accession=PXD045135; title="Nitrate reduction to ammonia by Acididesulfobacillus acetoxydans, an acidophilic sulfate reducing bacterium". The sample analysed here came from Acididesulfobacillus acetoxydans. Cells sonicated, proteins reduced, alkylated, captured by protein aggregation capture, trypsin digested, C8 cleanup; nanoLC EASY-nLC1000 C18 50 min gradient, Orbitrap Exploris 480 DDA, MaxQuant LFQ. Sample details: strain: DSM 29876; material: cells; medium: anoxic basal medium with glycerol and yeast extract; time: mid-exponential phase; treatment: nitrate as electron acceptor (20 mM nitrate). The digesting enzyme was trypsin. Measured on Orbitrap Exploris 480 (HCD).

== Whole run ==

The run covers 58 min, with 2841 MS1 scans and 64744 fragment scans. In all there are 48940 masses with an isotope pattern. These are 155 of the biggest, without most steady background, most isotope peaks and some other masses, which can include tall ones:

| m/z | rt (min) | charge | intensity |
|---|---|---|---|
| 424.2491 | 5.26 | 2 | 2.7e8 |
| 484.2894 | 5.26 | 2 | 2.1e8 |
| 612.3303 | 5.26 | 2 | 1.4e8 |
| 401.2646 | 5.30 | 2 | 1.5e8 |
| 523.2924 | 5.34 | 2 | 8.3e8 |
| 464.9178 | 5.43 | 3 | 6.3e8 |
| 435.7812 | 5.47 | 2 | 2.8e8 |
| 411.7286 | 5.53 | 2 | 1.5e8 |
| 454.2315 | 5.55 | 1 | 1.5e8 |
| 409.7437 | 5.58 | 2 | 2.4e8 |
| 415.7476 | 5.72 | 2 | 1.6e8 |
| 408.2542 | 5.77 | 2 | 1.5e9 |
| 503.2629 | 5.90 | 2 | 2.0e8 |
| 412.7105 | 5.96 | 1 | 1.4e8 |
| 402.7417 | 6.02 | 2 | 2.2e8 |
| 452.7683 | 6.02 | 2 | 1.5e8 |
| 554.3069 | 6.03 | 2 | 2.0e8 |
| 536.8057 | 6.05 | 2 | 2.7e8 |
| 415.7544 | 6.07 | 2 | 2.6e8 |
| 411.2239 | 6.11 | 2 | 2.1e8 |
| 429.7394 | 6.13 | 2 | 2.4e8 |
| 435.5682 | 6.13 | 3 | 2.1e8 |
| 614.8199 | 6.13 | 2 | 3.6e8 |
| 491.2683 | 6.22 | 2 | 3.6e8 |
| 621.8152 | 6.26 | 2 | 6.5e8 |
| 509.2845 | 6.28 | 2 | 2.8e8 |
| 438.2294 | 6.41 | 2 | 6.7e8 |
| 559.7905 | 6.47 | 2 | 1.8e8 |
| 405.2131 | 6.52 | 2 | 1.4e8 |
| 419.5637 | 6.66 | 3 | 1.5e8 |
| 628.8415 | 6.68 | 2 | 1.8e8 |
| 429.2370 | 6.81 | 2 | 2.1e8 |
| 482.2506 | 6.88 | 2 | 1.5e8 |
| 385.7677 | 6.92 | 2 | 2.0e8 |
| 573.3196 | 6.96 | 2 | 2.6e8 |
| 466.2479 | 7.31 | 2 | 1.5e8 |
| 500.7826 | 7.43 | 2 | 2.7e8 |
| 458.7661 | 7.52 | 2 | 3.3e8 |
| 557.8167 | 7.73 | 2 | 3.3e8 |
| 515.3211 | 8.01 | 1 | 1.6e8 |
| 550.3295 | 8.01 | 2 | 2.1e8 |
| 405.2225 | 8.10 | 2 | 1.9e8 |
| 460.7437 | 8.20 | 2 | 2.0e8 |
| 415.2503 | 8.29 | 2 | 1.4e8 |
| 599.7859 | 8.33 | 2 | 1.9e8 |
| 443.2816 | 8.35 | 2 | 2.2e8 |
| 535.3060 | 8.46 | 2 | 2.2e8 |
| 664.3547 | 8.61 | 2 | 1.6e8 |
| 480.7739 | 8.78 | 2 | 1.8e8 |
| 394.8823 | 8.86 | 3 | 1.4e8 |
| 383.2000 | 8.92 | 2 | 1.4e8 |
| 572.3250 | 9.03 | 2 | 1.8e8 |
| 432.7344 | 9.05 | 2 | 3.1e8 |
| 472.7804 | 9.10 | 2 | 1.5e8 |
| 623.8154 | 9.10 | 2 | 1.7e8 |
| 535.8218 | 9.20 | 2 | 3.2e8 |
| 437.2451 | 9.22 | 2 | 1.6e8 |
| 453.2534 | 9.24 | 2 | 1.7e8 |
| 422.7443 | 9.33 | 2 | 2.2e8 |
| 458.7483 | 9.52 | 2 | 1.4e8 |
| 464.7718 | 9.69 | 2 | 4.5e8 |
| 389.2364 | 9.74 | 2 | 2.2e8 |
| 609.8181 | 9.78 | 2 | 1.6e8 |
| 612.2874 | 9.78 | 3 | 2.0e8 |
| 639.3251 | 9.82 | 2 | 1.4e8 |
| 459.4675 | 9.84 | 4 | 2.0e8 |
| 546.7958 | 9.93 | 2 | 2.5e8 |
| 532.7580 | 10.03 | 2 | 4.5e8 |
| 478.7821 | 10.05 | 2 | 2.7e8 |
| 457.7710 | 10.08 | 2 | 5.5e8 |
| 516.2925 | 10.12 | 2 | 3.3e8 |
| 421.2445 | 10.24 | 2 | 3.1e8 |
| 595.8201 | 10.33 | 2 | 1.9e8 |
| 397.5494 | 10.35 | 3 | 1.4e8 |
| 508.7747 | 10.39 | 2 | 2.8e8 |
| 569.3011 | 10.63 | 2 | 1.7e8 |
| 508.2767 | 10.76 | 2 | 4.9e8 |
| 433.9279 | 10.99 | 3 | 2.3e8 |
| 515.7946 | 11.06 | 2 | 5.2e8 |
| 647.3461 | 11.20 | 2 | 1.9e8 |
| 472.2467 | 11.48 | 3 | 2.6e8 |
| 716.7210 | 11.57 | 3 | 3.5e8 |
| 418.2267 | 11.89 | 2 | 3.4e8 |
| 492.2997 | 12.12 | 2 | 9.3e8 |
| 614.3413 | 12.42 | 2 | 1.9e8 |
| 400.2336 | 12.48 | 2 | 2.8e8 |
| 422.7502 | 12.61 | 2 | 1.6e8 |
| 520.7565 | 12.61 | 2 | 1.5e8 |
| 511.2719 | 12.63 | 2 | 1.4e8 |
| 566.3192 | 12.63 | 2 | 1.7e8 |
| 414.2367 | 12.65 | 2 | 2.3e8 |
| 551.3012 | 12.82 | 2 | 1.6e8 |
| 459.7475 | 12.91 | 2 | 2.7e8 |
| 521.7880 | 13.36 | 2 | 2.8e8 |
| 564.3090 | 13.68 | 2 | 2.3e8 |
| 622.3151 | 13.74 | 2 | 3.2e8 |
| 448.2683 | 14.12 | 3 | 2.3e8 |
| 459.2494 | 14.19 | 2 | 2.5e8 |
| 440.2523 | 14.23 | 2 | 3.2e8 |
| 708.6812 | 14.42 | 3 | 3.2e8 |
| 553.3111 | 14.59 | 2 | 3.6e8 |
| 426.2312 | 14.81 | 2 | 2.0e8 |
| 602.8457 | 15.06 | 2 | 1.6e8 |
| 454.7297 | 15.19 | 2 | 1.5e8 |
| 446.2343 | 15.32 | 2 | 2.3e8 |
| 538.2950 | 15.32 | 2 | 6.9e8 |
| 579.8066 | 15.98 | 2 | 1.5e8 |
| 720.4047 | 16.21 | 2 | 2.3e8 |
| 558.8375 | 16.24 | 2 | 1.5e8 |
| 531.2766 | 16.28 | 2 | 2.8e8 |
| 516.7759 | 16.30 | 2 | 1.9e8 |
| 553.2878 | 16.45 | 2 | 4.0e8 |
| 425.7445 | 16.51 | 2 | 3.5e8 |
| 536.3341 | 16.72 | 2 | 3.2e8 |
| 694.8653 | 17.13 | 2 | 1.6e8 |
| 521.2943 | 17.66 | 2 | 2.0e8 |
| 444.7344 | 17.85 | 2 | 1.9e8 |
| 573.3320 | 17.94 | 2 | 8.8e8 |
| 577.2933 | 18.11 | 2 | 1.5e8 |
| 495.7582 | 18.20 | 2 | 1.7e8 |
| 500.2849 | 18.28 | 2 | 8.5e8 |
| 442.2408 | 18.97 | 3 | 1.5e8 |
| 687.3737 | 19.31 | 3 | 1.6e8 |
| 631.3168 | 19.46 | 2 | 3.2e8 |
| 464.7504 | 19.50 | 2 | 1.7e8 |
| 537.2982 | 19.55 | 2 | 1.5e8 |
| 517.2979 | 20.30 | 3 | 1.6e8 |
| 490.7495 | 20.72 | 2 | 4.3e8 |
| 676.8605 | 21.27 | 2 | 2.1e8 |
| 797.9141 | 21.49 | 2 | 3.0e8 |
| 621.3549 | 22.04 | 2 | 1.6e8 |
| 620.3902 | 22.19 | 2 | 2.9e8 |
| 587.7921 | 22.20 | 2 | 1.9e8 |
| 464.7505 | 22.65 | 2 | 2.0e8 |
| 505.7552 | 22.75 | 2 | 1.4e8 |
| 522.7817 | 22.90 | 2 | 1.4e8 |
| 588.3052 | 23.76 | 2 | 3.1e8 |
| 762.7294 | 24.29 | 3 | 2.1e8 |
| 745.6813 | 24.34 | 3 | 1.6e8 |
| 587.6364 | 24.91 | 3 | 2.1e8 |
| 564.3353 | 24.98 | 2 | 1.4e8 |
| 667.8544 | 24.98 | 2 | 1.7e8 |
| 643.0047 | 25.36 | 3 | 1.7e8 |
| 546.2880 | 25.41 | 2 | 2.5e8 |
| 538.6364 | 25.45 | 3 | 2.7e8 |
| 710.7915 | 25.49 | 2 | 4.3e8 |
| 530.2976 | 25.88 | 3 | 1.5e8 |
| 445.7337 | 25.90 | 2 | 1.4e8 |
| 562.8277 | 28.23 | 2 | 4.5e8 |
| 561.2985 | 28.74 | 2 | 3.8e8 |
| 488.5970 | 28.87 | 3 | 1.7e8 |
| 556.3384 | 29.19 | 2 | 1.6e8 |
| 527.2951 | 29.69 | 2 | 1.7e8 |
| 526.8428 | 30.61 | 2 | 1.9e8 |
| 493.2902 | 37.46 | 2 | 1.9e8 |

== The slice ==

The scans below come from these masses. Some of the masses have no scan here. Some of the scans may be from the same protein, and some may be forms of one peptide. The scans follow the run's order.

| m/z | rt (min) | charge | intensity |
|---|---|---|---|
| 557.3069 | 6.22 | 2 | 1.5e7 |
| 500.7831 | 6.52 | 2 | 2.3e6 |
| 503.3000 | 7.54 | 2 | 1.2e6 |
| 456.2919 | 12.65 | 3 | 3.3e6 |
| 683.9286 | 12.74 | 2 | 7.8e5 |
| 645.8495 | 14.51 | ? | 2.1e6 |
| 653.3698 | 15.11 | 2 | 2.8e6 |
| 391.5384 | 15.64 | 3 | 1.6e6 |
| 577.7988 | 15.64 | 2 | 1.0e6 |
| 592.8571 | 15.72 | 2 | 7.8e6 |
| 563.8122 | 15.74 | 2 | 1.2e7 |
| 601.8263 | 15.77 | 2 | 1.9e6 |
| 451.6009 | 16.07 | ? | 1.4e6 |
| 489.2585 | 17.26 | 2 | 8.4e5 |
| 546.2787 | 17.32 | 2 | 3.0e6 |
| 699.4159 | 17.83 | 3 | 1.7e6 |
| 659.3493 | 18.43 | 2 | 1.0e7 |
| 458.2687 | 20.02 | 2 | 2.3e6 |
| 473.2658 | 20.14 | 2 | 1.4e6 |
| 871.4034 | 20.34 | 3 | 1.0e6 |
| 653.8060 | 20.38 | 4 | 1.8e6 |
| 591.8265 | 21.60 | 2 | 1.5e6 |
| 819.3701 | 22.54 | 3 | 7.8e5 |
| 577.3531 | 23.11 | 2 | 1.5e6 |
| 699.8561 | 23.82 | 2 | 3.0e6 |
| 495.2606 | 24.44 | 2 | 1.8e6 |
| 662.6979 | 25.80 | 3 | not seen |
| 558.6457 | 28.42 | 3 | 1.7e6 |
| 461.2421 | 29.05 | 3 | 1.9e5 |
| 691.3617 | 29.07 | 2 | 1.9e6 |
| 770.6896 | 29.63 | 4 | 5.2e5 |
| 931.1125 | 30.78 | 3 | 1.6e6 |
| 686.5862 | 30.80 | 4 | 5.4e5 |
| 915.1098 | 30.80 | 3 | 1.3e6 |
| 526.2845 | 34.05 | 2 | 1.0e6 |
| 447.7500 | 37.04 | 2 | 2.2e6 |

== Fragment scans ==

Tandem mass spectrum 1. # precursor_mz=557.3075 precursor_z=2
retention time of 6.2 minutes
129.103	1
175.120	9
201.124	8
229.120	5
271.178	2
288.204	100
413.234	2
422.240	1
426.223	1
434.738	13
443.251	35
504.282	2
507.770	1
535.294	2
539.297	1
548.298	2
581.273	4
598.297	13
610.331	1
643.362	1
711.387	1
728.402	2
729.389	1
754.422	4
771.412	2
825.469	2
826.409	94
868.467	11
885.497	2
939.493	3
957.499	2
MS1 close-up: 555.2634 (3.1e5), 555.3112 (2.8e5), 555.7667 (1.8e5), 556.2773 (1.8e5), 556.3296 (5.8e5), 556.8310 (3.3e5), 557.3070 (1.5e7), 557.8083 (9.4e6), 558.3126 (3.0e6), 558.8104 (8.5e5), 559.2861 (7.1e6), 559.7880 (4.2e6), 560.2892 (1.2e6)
Labelled peaks: 175.120 y1, 288.204 y2, 504.282 y4, 885.497 y7, 443.251 y7^2, 507.770 y8^2, 229.120 b2, 610.331 b5, 711.387 b6, 826.409 b7, 939.493 b8, 271.178 y2-NH3, 643.362 y5-NH3, 771.412 y6-NH3, 868.467 y7-NH3, 434.738 y7-NH3^2, 201.124 a2, 548.298 prec-H2O^2, 598.297 int(PQRTD)
Top candidate: VEPQRTDLR
Confidence: 99%

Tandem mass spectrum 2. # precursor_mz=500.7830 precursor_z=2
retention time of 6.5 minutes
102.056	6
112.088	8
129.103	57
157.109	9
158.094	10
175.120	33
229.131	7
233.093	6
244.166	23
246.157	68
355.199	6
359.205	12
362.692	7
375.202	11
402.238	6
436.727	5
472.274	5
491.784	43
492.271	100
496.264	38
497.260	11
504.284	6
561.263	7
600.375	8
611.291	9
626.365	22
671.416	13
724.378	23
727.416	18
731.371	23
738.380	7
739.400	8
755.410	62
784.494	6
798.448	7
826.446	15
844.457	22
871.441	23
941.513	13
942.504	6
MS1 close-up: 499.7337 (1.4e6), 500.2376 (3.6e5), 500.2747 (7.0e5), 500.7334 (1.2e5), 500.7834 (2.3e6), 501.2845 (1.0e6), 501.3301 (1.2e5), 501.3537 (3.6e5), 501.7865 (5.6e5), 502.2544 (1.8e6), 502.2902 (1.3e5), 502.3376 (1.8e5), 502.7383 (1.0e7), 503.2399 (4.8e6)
Labelled peaks: 175.120 y1, 246.157 y2, 375.202 y3, 561.263 y5, 731.371 y7, 844.457 y8, 626.365 b6, 755.410 b7, 826.446 b8, 157.109 y1-H2O, 158.094 y1-NH3, 229.131 y2-NH3, 738.380 b7-NH3, 727.416 a7, 798.448 a8, 492.271 prec-NH3^2, 102.056 imm(E), 112.088 imm(R-NH3)
Top candidate: RIAVGEEAR
Confidence: 99%
Likely also present: KFLDHPSR, charge 2, m/z 500.27; its peaks: 359.205 y3, 496.264 y4, 504.284 b4, 611.291 y5, 724.378 y6, 871.441 y7

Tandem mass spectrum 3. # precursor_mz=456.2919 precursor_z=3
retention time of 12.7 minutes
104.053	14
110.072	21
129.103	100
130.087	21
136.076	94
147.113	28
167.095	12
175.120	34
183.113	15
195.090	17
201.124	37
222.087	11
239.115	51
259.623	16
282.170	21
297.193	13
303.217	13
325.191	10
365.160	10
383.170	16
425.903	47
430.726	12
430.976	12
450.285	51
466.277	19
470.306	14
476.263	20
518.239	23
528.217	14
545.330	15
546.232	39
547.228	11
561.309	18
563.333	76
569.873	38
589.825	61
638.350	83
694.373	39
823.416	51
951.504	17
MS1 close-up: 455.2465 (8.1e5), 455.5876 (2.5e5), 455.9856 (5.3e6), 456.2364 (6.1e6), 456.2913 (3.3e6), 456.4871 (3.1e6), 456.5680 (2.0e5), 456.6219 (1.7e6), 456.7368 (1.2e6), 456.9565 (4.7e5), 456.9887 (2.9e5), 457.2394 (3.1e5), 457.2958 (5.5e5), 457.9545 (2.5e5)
Labelled peaks: 147.113 y1, 470.306 y8^2, 569.873 y10^2, 129.103 y1-H2O, 130.087 y1-NH3, 545.330 b10-H2O^2, 201.124 a2, 450.285 prec-H2O^3
Top candidate: EVAKVDRPVLLK
Confidence: 90%
Likely also present: THSGYPGGLKEMPYKR, charge 4, m/z 455.99; its peaks: 175.120 y1, 239.115 b2, 303.217 y2, 383.170 b4, 466.277 y3, 546.232 b5, 563.333 y4, 694.373 y5, 823.416 y6, 951.504 y7

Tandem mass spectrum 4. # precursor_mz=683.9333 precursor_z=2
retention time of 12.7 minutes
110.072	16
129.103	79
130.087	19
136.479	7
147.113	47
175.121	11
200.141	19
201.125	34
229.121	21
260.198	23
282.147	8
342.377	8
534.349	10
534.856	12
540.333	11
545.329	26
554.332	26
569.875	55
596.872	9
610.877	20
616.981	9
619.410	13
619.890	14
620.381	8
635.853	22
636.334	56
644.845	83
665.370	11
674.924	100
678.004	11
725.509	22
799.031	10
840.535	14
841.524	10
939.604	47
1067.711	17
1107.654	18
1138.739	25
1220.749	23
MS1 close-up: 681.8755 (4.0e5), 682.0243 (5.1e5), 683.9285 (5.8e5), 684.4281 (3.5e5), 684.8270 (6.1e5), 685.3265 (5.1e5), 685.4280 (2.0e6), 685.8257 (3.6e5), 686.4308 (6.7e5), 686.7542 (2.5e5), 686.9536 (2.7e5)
Labelled peaks: 147.113 y1, 260.198 y2, 725.509 y6, 840.535 y7, 939.604 y8, 1067.711 y9, 534.349 y9^2, 1138.739 y10, 569.875 y10^2, 619.410 y11^2, 229.121 b2, 1107.654 b10, 554.332 b10^2, 1220.749 b11, 610.877 b11^2, 129.103 y1-H2O, 130.087 y1-NH3, 282.147 b3-H2O, 545.329 b10-H2O^2, 201.125 a2, 674.924 prec-H2O^2, 200.141 int(AK)
Top candidate: EVAKVDRPVLLK
Confidence: 99%

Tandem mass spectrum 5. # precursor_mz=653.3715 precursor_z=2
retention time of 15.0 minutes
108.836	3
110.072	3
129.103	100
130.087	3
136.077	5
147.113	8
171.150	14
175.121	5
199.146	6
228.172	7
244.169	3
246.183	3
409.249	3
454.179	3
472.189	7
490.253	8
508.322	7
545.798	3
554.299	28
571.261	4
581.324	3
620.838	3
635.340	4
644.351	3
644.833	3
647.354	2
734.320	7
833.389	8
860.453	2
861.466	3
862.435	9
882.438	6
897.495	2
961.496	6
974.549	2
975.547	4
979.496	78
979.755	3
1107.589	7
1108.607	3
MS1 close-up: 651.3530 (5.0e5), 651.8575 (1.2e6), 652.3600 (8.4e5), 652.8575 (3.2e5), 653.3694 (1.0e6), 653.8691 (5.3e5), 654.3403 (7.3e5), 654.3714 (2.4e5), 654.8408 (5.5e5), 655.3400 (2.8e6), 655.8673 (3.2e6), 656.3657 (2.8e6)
Labelled peaks: 147.113 y1, 246.183 y2, 409.249 y3, 508.322 y4, 882.438 y8, 979.496 y9, 490.253 y9^2, 1107.589 y10, 554.299 y10^2, 199.146 b2, 897.495 b9, 129.103 y1-H2O, 130.087 y1-NH3, 228.172 y2-H2O, 961.496 y9-H2O, 171.150 a2, 472.189 int(PGMAD), 571.261 int(PGMADV), 136.077 imm(Y)
Top candidate: VVKPGMADVYVK
Confidence: 99%

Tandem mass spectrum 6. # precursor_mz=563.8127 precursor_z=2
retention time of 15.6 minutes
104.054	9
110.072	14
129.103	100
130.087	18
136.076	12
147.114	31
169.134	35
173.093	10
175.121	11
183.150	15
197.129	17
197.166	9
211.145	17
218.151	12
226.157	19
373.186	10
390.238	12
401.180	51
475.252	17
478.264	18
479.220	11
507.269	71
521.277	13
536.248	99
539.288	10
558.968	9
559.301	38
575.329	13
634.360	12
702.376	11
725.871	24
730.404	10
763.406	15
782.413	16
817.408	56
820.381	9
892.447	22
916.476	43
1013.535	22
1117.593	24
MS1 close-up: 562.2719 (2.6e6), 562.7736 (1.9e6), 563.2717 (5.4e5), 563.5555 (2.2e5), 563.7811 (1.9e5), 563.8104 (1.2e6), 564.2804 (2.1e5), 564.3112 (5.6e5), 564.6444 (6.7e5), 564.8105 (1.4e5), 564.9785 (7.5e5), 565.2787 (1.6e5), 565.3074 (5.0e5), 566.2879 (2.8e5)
Labelled peaks: 147.114 y1, 475.252 y4, 702.376 y6, 817.408 y7, 916.476 y8, 1013.535 y9, 507.269 y9^2, 211.145 b2, 539.288 b5, 129.103 y1-H2O, 130.087 y1-NH3, 521.277 b5-H2O, 634.360 b6-H2O, 183.150 a2
Top candidate: LPVDNLAQEK
Confidence: 99%
Likely also present: KLTTMPKEELMTAAK, charge 3, m/z 564.64; its peaks: 218.151 y2, 390.238 y4, 763.406 y7, 892.447 y8, 1117.593 y10

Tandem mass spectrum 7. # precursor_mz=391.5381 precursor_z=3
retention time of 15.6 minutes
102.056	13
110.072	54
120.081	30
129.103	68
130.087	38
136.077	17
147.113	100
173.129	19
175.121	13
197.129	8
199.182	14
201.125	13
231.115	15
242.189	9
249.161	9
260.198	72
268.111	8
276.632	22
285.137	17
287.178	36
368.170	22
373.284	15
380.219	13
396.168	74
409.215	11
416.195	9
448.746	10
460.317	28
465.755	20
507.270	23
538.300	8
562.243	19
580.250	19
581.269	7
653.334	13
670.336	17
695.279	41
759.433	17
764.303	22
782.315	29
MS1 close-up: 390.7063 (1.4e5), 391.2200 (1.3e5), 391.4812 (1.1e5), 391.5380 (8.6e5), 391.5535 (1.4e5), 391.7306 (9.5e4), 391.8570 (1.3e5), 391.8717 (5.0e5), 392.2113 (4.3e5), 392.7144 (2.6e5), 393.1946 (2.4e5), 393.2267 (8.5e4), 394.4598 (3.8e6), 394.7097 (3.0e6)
Labelled peaks: 147.113 y1, 260.198 y2, 373.284 y3, 460.317 y4, 759.433 y7, 380.219 y7^2, 448.746 y8^2, 129.103 y1-H2O, 130.087 y1-NH3, 242.189 y2-H2O, 396.168 b3-H2O, 580.250 b5-H2O, 695.279 b6-H2O, 782.315 b7-H2O, 102.056 a1, 173.129 int(SI-CO), 201.125 int(SI), 285.137 int(FH), 110.072 imm(H), 120.081 imm(F)
Top candidate: EFHPSDSIIK
Confidence: 99%

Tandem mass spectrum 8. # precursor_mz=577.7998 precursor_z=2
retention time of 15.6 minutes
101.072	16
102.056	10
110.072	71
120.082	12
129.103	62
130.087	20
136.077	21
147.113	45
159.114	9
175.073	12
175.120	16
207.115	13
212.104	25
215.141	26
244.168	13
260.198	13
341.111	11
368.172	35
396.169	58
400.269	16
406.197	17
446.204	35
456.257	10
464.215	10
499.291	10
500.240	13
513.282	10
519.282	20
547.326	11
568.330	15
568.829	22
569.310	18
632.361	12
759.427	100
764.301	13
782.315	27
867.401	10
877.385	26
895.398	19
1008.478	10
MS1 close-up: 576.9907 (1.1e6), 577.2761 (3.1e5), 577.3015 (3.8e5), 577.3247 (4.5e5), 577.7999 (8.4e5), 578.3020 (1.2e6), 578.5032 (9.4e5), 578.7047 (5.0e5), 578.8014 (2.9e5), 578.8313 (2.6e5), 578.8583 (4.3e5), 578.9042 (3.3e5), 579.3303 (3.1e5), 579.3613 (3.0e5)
Labelled peaks: 147.113 y1, 260.198 y2, 759.427 y7, 396.169 b3, 782.315 b7, 895.398 b8, 1008.478 b9, 129.103 y1-H2O, 130.087 y1-NH3, 513.282 y9-H2O^2, 764.301 b7-H2O, 877.385 b8-H2O, 368.172 a3, 867.401 a8, 500.240 int(PSDSI), 102.056 imm(E), 110.072 imm(H), 120.082 imm(F)
Top candidate: [-18.0106]-EFHPSDSIIK
Confidence: 35%

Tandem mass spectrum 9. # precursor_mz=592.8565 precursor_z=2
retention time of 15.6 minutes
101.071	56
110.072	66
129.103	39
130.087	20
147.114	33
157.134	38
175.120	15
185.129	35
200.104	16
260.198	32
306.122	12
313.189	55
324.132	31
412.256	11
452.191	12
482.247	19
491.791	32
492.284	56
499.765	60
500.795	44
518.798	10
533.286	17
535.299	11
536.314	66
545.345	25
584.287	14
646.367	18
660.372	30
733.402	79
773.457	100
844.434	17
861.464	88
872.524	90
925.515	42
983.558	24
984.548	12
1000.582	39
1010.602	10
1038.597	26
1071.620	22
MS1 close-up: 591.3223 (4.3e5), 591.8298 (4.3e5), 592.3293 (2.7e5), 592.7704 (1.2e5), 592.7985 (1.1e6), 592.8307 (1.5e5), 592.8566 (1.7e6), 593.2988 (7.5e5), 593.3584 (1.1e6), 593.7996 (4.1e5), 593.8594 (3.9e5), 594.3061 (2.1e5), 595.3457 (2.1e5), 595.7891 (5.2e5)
Labelled peaks: 147.114 y1, 260.198 y2, 545.345 y4, 660.372 y5, 773.457 y6, 872.524 y7, 1000.582 y8, 500.795 y8^2, 1071.620 y9, 536.314 y9^2, 185.129 b2, 313.189 b3, 412.256 b4, 925.515 b8, 1038.597 b9, 129.103 y1-H2O, 130.087 y1-NH3, 983.558 y8-NH3, 491.791 y8-H2O^2, 492.284 y8-NH3^2, 157.134 a2, 1010.602 a9, 200.104 int(AQ), 101.071 imm(Q)
Top candidate: LAQVLDRELK
Confidence: 99%
Likely also present: DAHQSLWATR, charge 2, m/z 592.80; its peaks: 175.120 y1, 324.132 b3, 452.191 b4, 533.286 y4, 646.367 y5, 733.402 y6, 861.464 y7

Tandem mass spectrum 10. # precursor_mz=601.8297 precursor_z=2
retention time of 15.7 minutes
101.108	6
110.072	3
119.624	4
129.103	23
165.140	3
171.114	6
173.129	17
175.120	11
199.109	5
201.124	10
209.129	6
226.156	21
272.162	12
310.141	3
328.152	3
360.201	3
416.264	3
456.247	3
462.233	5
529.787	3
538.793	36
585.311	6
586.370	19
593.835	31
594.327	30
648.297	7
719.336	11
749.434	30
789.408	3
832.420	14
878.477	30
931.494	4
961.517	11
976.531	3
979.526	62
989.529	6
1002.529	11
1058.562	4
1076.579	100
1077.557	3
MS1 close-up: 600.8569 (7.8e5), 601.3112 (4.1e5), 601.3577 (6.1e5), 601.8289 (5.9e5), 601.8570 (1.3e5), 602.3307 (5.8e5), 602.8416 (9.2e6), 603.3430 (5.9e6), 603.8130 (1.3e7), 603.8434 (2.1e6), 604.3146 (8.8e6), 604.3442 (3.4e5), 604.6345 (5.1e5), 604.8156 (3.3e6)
Labelled peaks: 175.120 y1, 462.233 y4, 648.297 y6, 719.336 y7, 832.420 y8, 931.494 y9, 1002.529 y10, 201.124 b2, 272.162 b3, 173.129 a2
Top candidate: TVAVLAADTGER
Confidence: 99%

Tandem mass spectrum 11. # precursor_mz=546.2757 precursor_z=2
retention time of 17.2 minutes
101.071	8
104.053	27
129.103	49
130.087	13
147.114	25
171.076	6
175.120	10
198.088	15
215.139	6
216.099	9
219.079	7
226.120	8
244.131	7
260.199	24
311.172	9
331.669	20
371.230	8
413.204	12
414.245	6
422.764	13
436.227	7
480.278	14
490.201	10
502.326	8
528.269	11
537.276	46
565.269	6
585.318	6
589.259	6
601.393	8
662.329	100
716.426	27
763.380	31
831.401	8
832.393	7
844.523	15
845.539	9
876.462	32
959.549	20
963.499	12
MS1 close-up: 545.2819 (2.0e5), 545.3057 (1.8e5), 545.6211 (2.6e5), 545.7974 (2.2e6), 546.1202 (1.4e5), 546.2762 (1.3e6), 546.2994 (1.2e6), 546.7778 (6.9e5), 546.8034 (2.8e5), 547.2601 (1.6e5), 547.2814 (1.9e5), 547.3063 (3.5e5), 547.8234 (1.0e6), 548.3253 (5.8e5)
Labelled peaks: 175.120 y1, 436.227 y3, 565.269 y4, 662.329 y5, 331.669 y5^2, 763.380 y6, 876.462 y7, 963.499 y8, 216.099 b2, 198.088 b2-H2O, 311.172 b3-H2O, 413.204 b4-NH3, 101.071 a1, 537.276 prec-H2O^2, 215.139 int(LT)
Top candidate: QSLTPENFR
Confidence: 90%
Likely also present: MDKDVLELK, charge 2, m/z 545.80; its peaks: 147.114 y1, 260.199 y2, 490.201 b4, 502.326 y4, 601.393 y5, 716.426 y6, 831.401 b7, 844.523 y7, 959.549 y8

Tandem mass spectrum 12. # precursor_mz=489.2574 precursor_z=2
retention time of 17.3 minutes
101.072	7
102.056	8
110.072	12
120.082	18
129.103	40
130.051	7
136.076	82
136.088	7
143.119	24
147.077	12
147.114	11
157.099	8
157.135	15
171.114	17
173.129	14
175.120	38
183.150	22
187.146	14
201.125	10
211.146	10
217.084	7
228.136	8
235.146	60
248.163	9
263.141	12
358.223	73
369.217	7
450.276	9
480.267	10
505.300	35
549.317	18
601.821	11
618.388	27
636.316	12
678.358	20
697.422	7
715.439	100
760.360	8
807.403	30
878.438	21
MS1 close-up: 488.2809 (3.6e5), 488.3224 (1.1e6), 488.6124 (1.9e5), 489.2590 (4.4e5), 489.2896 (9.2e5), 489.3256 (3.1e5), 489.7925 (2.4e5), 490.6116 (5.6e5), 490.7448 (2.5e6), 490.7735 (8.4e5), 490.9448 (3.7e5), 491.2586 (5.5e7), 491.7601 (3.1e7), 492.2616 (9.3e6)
Labelled peaks: 175.120 y1, 549.317 y5, 678.358 y6, 807.403 y7, 878.438 y8, 171.114 b2, 143.119 a2, 102.056 imm(E), 120.082 imm(F)
Top candidate: VAEEGGFLR
Confidence: 99%

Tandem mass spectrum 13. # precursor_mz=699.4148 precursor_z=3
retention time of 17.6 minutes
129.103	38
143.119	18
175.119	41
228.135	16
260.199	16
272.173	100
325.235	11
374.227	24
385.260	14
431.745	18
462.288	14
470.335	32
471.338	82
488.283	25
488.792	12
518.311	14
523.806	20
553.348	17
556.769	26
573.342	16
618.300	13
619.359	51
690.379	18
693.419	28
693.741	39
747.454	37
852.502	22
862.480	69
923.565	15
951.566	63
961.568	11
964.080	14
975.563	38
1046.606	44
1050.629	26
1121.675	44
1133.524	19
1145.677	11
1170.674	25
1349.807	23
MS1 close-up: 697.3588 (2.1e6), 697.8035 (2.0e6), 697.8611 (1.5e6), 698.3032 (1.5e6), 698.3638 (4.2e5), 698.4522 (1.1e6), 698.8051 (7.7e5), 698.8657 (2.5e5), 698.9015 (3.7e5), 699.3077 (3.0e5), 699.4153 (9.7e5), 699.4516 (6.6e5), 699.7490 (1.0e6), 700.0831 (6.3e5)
Labelled peaks: 175.119 y1, 518.311 y4, 619.359 y5, 747.454 y6, 374.227 y6^2, 862.480 y7, 431.745 y7^2, 975.563 y8, 488.283 y8^2, 1046.606 y9, 523.806 y9^2, 1145.677 y10, 573.342 y10^2, 852.502 b8, 951.566 b9, 1050.629 b10, 1121.675 b11, 1349.807 b13, 961.568 b18^2, 143.119 a2, 693.419 prec-H2O^3, 693.741 prec-NH3^3
Top candidate: GIVLREPSVVAIDKTTNKR
Confidence: 99%

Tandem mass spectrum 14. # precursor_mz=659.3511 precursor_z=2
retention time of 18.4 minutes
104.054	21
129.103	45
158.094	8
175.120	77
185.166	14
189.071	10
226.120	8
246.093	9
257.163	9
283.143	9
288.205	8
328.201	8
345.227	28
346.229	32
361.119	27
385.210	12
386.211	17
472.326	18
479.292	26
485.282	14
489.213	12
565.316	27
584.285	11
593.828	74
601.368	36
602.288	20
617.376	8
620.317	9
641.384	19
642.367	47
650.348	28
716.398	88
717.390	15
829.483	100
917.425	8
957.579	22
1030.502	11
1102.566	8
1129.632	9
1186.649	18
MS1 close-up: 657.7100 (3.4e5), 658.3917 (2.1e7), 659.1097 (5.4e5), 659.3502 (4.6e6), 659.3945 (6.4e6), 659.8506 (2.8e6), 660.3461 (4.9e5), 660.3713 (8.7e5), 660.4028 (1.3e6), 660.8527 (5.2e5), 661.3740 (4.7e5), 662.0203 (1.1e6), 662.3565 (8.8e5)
Labelled peaks: 175.120 y1, 288.205 y2, 472.326 y4, 601.368 y5, 716.398 y6, 829.483 y7, 957.579 y8, 479.292 y8^2, 1129.632 y10, 565.316 y10^2, 1186.649 y11, 593.828 y11^2, 189.071 b2, 246.093 b3, 361.119 b4, 489.213 b5, 1030.502 b10, 158.094 y1-NH3, 584.285 b6-H2O, 650.348 prec-H2O^2, 104.054 imm(M)
Top candidate: MGGDKLDEAIIR
Confidence: 99%

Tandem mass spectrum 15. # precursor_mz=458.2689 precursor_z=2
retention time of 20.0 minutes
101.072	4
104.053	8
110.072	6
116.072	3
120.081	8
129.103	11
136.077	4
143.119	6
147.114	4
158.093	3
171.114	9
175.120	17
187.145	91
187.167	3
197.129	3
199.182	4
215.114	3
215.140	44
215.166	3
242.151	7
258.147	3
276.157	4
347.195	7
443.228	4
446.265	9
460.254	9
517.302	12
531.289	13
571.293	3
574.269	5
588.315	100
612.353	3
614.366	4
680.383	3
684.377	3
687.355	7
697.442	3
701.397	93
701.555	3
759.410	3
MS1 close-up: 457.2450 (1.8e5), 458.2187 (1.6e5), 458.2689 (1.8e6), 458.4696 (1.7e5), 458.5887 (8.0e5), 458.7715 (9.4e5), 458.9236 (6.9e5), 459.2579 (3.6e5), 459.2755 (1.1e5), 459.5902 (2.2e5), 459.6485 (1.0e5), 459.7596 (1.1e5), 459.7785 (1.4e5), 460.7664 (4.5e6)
Labelled peaks: 175.120 y1, 460.254 y4, 531.289 y5, 588.315 y6, 701.397 y7, 215.140 b2, 158.093 y1-NH3, 443.228 y4-NH3, 684.377 y7-NH3, 197.129 b2-H2O, 187.145 a2, 143.119 int(IG-CO), 171.114 int(IG), 242.151 int(IGA)
Top candidate: TLIGAIGDR
Confidence: 99%
Likely also present: MNKAELVAAVAEK, charge 3, m/z 458.59; its peaks: 147.114 y1, 276.157 y2, 347.195 y3, 446.265 y4, 517.302 y5, 574.269 b5, 687.355 b6

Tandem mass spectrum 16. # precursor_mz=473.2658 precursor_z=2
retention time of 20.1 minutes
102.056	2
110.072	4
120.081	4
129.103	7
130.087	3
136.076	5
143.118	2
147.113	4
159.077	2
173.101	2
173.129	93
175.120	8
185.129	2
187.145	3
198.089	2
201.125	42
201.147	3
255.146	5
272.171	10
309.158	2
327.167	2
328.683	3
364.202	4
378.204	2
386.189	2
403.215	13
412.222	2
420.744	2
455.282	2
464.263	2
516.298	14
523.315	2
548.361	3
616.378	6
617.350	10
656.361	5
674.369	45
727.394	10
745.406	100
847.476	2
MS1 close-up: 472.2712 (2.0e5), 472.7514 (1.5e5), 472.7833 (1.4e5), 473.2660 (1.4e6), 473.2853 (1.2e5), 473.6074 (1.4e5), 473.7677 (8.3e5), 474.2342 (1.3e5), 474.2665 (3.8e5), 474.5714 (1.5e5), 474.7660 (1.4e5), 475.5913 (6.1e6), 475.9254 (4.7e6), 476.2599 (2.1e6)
Labelled peaks: 175.120 y1, 272.171 y2, 403.215 y3, 516.298 y4, 617.350 y5, 674.369 y6, 745.406 y7, 201.125 b2, 255.146 y2-NH3, 386.189 y3-NH3, 656.361 y6-H2O, 328.683 y6-H2O^2, 727.394 y7-H2O, 364.202 y7-H2O^2, 420.744 y8-H2O^2, 412.222 b5-H2O, 173.129 a2, 464.263 prec-H2O^2, 159.077 int(GT), 185.129 int(LA)
Top candidate: SLAGTIMPR
Confidence: 99%

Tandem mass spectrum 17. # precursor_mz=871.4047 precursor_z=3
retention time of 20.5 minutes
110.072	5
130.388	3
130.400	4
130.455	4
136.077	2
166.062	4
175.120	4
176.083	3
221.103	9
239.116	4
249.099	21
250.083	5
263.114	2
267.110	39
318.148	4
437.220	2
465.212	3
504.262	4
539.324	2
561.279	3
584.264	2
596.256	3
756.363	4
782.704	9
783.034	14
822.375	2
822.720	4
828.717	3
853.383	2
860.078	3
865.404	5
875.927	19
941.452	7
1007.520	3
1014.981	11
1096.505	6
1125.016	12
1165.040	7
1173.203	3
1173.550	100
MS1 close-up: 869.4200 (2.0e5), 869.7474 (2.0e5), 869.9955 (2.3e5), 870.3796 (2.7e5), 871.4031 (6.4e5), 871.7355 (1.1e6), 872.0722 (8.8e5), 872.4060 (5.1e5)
Labelled peaks: 175.120 y1, 539.324 y4, 1007.520 y9, 504.262 y9^2, 561.279 y10^2, 875.927 y15^2, 941.452 y16^2, 1014.981 y17^2, 1096.505 y18^2, 1125.016 y19^2, 1173.550 y20^2, 782.704 y20^3, 267.110 b2, 1165.040 y20-NH3^2, 249.099 b2-H2O, 239.116 a2, 865.404 prec-H2O^3, 318.148 int(PGY), 465.212 int(PGYF), 596.256 int(PGYFM), 110.072 imm(H), 136.077 imm(Y), 783.034 y20^3 iso1
Top candidate: EHPGYFMPQQFENGANPEAHRR
Confidence: 90%

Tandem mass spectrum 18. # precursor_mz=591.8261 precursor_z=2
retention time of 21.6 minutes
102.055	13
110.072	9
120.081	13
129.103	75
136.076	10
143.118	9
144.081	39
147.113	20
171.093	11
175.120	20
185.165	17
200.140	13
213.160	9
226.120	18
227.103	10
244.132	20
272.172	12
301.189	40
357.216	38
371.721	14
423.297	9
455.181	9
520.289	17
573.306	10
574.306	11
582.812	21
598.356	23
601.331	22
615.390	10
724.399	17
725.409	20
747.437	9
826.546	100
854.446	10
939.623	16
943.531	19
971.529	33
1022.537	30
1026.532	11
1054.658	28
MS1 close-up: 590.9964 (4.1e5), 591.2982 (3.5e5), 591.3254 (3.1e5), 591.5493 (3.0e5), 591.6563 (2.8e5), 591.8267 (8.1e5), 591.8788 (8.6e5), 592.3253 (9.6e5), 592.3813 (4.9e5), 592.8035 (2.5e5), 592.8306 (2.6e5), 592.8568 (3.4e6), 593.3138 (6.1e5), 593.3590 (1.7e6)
Labelled peaks: 147.113 y1, 301.189 y3, 598.356 y6, 129.103 y1-H2O, 455.181 b4-NH3, 200.140 a2, 582.812 prec-H2O^2, 102.055 imm(E)
Top candidate: QVEDLPSLPGK
Confidence: 90%

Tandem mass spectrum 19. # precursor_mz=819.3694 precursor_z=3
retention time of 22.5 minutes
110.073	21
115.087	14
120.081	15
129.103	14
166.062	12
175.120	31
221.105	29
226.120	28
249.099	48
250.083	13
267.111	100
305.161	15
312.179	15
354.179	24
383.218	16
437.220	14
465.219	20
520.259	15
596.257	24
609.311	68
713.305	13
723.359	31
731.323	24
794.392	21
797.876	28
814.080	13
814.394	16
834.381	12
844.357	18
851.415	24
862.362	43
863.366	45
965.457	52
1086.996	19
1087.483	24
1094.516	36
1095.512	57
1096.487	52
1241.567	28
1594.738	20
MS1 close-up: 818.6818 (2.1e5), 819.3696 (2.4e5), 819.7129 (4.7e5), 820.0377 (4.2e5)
Relative to scan 17, the neutral mass is about 156.11 Da lighter. Shared peaks include that scan's b2 and y1. Shifted by that mass, divided by the ion's charge: scan 17's y4 to 383.218 (y3 here), y9 to 851.415 (y8 here), y15^2 to 797.876 (y14^2 here), y20^2 to 1095.512 (y19^2 here).
Labelled peaks: 175.120 y1, 312.179 y2, 383.218 y3, 609.311 y5, 305.161 y5^2, 723.359 y6, 794.392 y7, 851.415 y8, 965.457 y9, 1094.516 y10, 1241.567 y11, 1594.738 y14, 797.876 y14^2, 1095.512 y19^2, 267.111 b2, 731.323 b6, 862.362 b7, 1087.483 b9, 834.381 y8-NH3, 1086.996 y19-NH3^2, 249.099 b2-H2O, 713.305 b6-H2O, 844.357 b7-H2O, 226.120 int(PQ), 354.179 int(PQQ), 465.219 int(PGYF), 596.257 int(PGYFM), 110.073 imm(H), 120.081 imm(F), 863.366 b7 iso1
Top candidate: EHPGYFMPQQFENGANPEAHR
Confidence: 99%

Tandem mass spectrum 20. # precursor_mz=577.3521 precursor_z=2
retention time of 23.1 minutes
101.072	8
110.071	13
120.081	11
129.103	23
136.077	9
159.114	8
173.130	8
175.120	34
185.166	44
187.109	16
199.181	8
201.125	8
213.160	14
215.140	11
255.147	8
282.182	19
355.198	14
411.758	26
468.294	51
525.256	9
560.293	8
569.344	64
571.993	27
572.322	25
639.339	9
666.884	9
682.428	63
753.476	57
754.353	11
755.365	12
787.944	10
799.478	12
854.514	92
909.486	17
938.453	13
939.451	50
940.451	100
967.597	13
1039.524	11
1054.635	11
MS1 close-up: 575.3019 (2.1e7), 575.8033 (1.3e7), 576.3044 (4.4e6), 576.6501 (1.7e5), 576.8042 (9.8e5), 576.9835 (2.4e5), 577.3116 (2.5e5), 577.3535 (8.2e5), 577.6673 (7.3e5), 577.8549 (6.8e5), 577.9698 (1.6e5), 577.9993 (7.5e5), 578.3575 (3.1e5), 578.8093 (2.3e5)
Labelled peaks: 175.120 y1, 468.294 y4, 569.344 y5, 682.428 y6, 854.514 y8, 967.597 y9, 1054.635 y10, 187.109 b2, 255.147 y2-NH3, 282.182 b3-H2O, 159.114 a2, 173.130 int(SI-CO), 201.125 int(SI), 215.140 int(IT)
Top candidate: VSITAITPVPR
Confidence: 99%

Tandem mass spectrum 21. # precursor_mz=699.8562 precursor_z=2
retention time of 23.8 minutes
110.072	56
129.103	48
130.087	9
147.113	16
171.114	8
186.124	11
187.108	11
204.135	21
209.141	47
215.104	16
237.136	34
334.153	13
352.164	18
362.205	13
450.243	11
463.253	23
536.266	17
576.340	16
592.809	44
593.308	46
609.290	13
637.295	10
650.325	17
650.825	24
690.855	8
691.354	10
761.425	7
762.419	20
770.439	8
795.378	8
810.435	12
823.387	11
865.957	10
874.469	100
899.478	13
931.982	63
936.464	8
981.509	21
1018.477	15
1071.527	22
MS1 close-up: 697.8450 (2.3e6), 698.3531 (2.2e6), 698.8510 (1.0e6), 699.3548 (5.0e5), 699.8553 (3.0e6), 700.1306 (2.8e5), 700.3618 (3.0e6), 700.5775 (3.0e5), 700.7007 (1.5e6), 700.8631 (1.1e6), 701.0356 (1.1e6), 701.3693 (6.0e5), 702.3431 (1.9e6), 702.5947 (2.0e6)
Labelled peaks: 147.113 y1, 204.135 y2, 362.205 y4, 463.253 y5, 576.340 y6, 762.419 y7, 899.478 y8, 450.243 y8^2, 1071.527 y10, 536.266 y10^2, 592.809 y11^2, 650.325 y12^2, 215.104 b2, 637.295 b6, 936.464 b8, 129.103 y1-H2O, 130.087 y1-NH3, 186.124 y2-H2O, 187.108 a2, 690.855 prec-H2O^2, 171.114 int(IG), 110.072 imm(H), 593.308 y11^2 iso1, 650.825 y12^2 iso1, 691.354 prec-H2O^2 iso1
Top candidate: VDIGDHWLTGTGK
Confidence: 99%

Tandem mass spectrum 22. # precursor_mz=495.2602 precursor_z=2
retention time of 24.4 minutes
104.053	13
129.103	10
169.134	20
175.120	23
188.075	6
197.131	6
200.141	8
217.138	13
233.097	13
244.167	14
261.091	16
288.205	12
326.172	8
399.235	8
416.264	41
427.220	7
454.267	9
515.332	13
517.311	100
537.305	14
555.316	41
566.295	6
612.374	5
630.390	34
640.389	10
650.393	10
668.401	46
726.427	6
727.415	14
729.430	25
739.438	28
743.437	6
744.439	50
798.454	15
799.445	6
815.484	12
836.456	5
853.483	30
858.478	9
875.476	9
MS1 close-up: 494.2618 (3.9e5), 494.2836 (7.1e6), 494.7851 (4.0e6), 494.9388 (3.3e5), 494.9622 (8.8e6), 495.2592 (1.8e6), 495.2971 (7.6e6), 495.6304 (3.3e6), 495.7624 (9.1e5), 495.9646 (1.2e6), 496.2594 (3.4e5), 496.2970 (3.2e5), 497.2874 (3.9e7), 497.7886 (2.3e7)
Labelled peaks: 175.120 y1, 288.205 y2, 515.332 y5, 729.430 y7, 858.478 y8, 261.091 b2, 233.097 a2, 104.053 imm(M)
Top candidate: MEVDGIGLR
Confidence: 99%
Likely also present: KPVETLANLTQLR, charge 3, m/z 494.96; its peaks: 416.264 y3, 454.267 b4, 517.311 y4, 555.316 b5, 668.401 b6, 739.438 b7, 744.439 y6, 815.484 y7, 853.483 b8

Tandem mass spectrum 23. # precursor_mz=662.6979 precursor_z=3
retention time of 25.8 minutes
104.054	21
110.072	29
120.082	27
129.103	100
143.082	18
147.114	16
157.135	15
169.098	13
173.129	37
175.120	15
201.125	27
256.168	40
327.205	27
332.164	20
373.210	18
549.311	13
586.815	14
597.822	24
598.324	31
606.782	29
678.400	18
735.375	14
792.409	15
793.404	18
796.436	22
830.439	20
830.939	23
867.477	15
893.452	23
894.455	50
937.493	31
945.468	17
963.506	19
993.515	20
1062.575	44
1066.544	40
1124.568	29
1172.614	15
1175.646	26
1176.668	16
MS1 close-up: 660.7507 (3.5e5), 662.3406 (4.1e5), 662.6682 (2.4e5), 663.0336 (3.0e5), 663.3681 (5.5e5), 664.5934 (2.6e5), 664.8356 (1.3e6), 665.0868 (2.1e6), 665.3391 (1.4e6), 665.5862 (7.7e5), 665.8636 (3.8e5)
Labelled peaks: 147.114 y1, 373.210 y3, 598.324 y5, 1062.575 y9, 1175.646 y10, 830.439 y16^2, 143.082 b2, 256.168 b3, 327.205 b4, 129.103 y1-H2O, 110.072 imm(H), 830.939 y16^2 iso1
Top candidate: AALAAGADGLIVEVHPQPEK
Confidence: 99%

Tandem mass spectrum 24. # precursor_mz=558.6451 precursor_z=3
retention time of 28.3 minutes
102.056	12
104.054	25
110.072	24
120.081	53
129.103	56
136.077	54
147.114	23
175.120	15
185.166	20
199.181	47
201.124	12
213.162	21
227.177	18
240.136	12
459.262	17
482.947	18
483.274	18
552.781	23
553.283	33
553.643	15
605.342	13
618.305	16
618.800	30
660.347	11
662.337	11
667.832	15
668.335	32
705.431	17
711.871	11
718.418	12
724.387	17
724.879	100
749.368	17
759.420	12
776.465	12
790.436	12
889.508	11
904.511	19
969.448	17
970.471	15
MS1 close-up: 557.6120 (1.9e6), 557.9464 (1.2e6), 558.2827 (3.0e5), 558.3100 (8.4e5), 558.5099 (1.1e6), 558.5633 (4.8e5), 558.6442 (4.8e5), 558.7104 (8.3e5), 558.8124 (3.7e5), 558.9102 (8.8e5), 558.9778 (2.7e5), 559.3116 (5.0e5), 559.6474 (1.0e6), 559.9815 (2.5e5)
Labelled peaks: 175.120 y1, 552.781 y9^2, 618.305 y10^2, 667.832 y11^2, 724.387 y12^2, 227.177 b2, 199.181 a2, 102.056 imm(E), 104.054 imm(M)
Top candidate: LILVMPETMSVERR
Confidence: 90%

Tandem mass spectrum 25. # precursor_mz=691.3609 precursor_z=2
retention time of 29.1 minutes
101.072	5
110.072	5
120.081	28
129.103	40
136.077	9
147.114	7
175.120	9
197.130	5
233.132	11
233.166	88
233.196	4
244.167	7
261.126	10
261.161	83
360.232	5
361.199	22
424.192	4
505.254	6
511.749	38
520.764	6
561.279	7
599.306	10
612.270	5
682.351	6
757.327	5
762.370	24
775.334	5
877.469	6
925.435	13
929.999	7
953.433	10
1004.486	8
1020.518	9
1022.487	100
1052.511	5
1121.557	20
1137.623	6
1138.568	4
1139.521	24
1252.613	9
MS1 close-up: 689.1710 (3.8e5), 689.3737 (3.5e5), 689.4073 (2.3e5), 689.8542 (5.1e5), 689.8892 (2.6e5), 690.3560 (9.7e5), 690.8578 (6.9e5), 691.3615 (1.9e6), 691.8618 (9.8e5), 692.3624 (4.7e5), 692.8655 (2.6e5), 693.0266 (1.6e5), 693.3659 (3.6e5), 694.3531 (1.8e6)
Labelled peaks: 147.114 y1, 599.306 y5, 762.370 y6, 925.435 y7, 1022.487 y8, 511.749 y8^2, 1121.557 y9, 561.279 y9^2, 261.161 b2, 360.232 b3, 129.103 y1-H2O, 1004.486 y8-H2O, 233.166 a2, 682.351 prec-H2O^2, 197.130 int(VP), 233.132 int(PY-CO), 261.126 int(PY), 424.192 int(PYY), 612.270 int(PYYST), 775.334 int(PYYSTY), 120.081 imm(F), 136.077 imm(Y)
Top candidate: FIVPYYSTYTK
Confidence: 99%

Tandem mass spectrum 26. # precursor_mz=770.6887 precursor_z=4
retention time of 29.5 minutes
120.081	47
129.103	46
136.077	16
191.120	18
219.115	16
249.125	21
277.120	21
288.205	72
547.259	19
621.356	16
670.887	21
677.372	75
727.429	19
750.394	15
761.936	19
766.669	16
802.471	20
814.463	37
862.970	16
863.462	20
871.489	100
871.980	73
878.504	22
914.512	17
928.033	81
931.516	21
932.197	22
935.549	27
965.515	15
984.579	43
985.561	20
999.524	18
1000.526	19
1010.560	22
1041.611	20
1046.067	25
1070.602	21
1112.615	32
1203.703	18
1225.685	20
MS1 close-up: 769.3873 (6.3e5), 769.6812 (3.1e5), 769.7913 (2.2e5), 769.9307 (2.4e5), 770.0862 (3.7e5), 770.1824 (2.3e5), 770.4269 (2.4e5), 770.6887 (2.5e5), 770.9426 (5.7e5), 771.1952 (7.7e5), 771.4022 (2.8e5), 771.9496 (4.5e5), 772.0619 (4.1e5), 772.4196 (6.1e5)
Labelled peaks: 288.205 y2, 621.356 y10^2, 670.887 y11^2, 727.429 y12^2, 814.463 y14^2, 871.489 y15^2, 928.033 y16^2, 984.579 y17^2, 802.471 y22^3, 277.120 b2, 547.259 b5, 999.524 b10, 1112.615 b11, 1225.685 b12, 931.516 b26^3, 761.936 y13-H2O^2, 862.970 y15-NH3^2, 249.125 a2, 120.081 imm(F), 1000.526 b10 iso1
Top candidate: FEGNVKPGGLLLLNSSLVKVEPQRTDLR
Confidence: 90%

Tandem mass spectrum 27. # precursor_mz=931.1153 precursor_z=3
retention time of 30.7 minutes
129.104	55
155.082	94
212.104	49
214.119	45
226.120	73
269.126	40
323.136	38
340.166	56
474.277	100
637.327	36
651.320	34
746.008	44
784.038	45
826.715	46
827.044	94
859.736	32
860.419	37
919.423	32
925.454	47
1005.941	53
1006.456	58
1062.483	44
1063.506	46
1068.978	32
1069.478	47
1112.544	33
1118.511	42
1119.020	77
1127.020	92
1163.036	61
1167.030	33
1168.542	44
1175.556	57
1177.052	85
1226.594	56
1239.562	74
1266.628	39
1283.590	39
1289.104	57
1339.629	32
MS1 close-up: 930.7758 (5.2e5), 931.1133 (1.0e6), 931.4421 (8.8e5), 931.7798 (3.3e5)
Labelled peaks: none made
Top candidate: none found

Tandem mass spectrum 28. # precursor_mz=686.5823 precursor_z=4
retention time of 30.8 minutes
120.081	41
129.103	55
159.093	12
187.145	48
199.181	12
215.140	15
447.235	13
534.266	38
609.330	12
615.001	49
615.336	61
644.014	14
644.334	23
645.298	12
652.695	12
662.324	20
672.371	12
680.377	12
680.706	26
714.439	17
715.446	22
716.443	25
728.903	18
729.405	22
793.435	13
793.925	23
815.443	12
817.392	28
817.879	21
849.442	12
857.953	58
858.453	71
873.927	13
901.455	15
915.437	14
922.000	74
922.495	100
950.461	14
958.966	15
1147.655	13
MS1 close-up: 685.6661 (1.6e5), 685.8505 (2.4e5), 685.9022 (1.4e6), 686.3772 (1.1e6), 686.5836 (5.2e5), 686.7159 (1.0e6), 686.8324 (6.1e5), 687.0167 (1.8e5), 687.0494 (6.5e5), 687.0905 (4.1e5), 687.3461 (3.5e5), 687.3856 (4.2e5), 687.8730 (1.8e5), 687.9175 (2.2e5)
Labelled peaks: 447.235 y4, 534.266 y5, 662.324 y6, 817.392 b13^2, 873.927 b14^2, 645.298 y6-NH3, 915.437 b15-H2O^2, 958.966 b16-H2O^2, 120.081 imm(F)
Top candidate: FLEESRDILHDYDLTSFQSASNR
Confidence: 60%

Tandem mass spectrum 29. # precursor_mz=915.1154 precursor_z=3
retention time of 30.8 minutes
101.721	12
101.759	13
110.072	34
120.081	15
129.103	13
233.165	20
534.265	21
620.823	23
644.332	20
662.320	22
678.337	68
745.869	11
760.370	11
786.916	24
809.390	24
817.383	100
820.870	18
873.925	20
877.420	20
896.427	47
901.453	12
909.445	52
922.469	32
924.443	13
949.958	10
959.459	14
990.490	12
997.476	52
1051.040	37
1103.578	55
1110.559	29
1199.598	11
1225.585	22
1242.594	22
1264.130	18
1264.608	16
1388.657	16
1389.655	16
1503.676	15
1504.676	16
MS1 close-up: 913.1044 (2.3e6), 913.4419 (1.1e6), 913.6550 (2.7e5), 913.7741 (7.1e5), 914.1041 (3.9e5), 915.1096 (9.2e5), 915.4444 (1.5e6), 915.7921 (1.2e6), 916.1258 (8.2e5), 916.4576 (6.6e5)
Labelled peaks: 534.265 y5, 662.320 y6, 809.390 y7, 896.427 y8, 997.476 y9, 1110.559 y10, 1225.585 y11, 1388.657 y12, 1503.676 y13, 820.870 y14^2, 990.490 b8, 1103.578 b9, 620.823 b10^2, 678.337 b11^2, 817.383 b13^2, 873.925 b14^2, 924.443 b15^2, 959.459 b16-NH3^2, 233.165 a2, 110.072 imm(H), 120.081 imm(F), 1389.655 y12 iso1, 1504.676 y13 iso1
Top candidate: FLEESRDILHDYDLTSFQSASNR
Confidence: 99%

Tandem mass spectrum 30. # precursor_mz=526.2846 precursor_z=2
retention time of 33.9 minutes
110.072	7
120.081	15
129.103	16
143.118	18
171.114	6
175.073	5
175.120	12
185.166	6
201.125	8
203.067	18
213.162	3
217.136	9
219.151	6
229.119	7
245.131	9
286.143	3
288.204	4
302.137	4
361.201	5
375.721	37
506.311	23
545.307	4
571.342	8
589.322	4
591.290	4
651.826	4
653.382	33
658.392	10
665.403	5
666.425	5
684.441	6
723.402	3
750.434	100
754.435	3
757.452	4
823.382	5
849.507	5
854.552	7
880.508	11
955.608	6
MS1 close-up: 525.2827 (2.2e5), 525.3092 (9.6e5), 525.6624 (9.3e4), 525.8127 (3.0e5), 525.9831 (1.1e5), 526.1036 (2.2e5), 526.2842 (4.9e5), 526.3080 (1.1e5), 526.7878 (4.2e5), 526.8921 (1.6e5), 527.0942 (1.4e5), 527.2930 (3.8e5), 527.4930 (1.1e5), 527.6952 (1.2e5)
Labelled peaks: 175.120 y1, 288.204 y2, 506.311 y4, 653.382 y5, 750.434 y6, 375.721 y6^2, 849.507 y7, 203.067 b2, 302.137 b3, 175.073 a2, 217.136 int(PF-CO), 245.131 int(PF), 120.081 imm(F)
Top candidate: SDVPFAFLR
Confidence: 99%

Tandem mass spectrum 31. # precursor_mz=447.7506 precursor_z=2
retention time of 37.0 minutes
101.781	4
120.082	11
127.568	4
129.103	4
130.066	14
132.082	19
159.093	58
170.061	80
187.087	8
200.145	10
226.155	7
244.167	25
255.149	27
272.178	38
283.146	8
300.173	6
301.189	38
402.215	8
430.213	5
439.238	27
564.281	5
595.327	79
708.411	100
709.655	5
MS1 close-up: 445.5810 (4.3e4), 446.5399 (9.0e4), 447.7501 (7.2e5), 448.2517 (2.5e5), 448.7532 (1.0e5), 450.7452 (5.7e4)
Labelled peaks: 244.167 y2, 301.189 y3, 595.327 y5, 708.411 y6, 300.173 b2, 129.103 y1-H2O, 226.155 y2-H2O, 272.178 a2, 439.238 prec-NH3^2, 120.082 imm(F), 159.093 imm(W)
Top candidate: WLFFGPK
Confidence: 99%

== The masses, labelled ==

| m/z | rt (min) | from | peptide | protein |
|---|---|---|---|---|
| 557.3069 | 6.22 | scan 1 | VEPQRTDLR | 2-oxoglutarate oxidoreductase (A0A8S0XC69) |
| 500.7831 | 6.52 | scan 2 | RIAVGEEAR | mreB |
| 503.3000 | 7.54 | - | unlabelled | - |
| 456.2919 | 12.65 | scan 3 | EVAKVDRPVLLK | 3-deoxy-8-phosphooctulonate synthase/3-deoxy-7-phosphoheptulonate synthase (A0A8S0WZM3) |
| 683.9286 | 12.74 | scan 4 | EVAKVDRPVLLK | 3-deoxy-8-phosphooctulonate synthase/3-deoxy-7-phosphoheptulonate synthase (A0A8S0WZM3) |
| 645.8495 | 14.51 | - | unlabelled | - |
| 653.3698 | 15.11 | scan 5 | VVKPGMADVYVK | Cysteine synthase (A0A8S0XBV4) |
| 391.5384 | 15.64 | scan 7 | EFHPSDSIIK | 3-deoxy-8-phosphooctulonate synthase/3-deoxy-7-phosphoheptulonate synthase (A0A8S0WZM3) |
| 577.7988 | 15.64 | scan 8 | [-18.0106]-EFHPSDSIIK (only a guess) | 3-deoxy-8-phosphooctulonate synthase/3-deoxy-7-phosphoheptulonate synthase (A0A8S0WZM3), if the peptide is right |
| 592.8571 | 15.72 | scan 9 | LAQVLDRELK | 3-deoxy-8-phosphooctulonate synthase/3-deoxy-7-phosphoheptulonate synthase (A0A8S0WZM3) |
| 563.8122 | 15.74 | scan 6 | LPVDNLAQEK | 2-oxoglutarate oxidoreductase (A0A8S0XC69) |
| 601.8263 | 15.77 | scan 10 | TVAVLAADTGER | Cysteine synthase (A0A8S0XBV4) |
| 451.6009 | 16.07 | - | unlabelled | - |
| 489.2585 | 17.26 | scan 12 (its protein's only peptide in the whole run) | VAEEGGFLR | CoB--CoM heterodisulfide reductase-like protein (A0A8S0XXL2) (rests on one peptide) |
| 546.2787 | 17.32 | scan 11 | QSLTPENFR | 3-deoxy-8-phosphooctulonate synthase/3-deoxy-7-phosphoheptulonate synthase (A0A8S0WZM3) |
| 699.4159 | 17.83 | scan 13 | GIVLREPSVVAIDKTTNKR | mreB |
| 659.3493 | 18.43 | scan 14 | MGGDKLDEAIIR | mreB |
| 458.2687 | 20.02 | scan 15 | TLIGAIGDR | 3-deoxy-8-phosphooctulonate synthase/3-deoxy-7-phosphoheptulonate synthase (A0A8S0WZM3) |
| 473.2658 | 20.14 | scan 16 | SLAGTIMPR | Glycosyltransferase RgtA/B/C/D-like domain-containing protein (A0A8S0Y1K5) |
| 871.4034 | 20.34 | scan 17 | EHPGYFMPQQFENGANPEAHRR | Cysteine synthase (A0A8S0XBV4) |
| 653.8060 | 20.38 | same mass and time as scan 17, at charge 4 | EHPGYFMPQQFENGANPEAHRR | Cysteine synthase (A0A8S0XBV4) |
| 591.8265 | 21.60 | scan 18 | QVEDLPSLPGK | Calcium-transporting ATPase (A0A8S0Y282) |
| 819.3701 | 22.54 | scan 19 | EHPGYFMPQQFENGANPEAHR | Cysteine synthase (A0A8S0XBV4) |
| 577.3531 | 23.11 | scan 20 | VSITAITPVPR | Glycosyltransferase RgtA/B/C/D-like domain-containing protein (A0A8S0Y1K5) |
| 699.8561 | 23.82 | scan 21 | VDIGDHWLTGTGK | Glycosyltransferase RgtA/B/C/D-like domain-containing protein (A0A8S0Y1K5) |
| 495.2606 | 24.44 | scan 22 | MEVDGIGLR | Glycosyltransferase RgtA/B/C/D-like domain-containing protein (A0A8S0Y1K5) |
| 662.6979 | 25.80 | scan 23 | AALAAGADGLIVEVHPQPEK | 3-deoxy-8-phosphooctulonate synthase/3-deoxy-7-phosphoheptulonate synthase (A0A8S0WZM3) |
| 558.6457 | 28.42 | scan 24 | LILVMPETMSVERR | Cysteine synthase (A0A8S0XBV4) |
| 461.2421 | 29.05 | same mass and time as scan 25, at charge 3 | FIVPYYSTYTK | Glycosyltransferase RgtA/B/C/D-like domain-containing protein (A0A8S0Y1K5) |
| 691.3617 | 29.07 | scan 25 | FIVPYYSTYTK | Glycosyltransferase RgtA/B/C/D-like domain-containing protein (A0A8S0Y1K5) |
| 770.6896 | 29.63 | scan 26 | FEGNVKPGGLLLLNSSLVKVEPQRTDLR | 2-oxoglutarate oxidoreductase (A0A8S0XC69) |
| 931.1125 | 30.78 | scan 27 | unlabelled | - |
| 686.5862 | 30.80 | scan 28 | FLEESRDILHDYDLTSFQSASNR (uncertain) | Glycosyltransferase RgtA/B/C/D-like domain-containing protein (A0A8S0Y1K5), if the peptide is right |
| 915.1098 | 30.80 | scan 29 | FLEESRDILHDYDLTSFQSASNR | Glycosyltransferase RgtA/B/C/D-like domain-containing protein (A0A8S0Y1K5) |
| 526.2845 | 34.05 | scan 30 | SDVPFAFLR | Glycosyltransferase RgtA/B/C/D-like domain-containing protein (A0A8S0Y1K5) |
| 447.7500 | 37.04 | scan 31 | WLFFGPK | mreB |

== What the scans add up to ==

- Scans 1, 6 and 26: 3 peptides of 2-oxoglutarate oxidoreductase (DEACI_2536, A0A8S0XC69). These scans cover residues 81-108 and 112-121 of its 180 residues.
- Scans 2, 13, 14 and 31: 4 peptides of Cell shape-determining protein MreB (mreB, A0A8S0W6C3). These scans cover residues 44-70, 113-119 and 199-210 of its 350 residues.
- Scans 3, 4, 7, 9, 11, 15 and 23: 6 peptides of 3-deoxy-8-phosphooctulonate synthase/3-deoxy-7-phosphoheptulonate synthase (DEACI_2591, A0A8S0WZM3). These scans cover residues 37-45, 75-84, 196-207, 286-305, 312-320 and 329-338 of its 342 residues. Scan 8 may belong here too.
- Scans 5, 10, 17, 19 and 24: 5 peptides of Cysteine synthase (DEACI_2343, A0A8S0XBV4). These scans cover residues 25-36, 93-106, 138-159 and 288-299 of its 308 residues.
- Scans 16, 20, 21, 22, 25, 29 and 30: 7 peptides of Glycosyltransferase RgtA/B/C/D-like domain-containing protein (DEACI_0191, A0A8S0Y1K5). These scans cover residues 1-9, 116-124, 468-490, 515-523, 573-583, 614-624 and 654-666 of its 731 residues. Scan 28 may belong here too.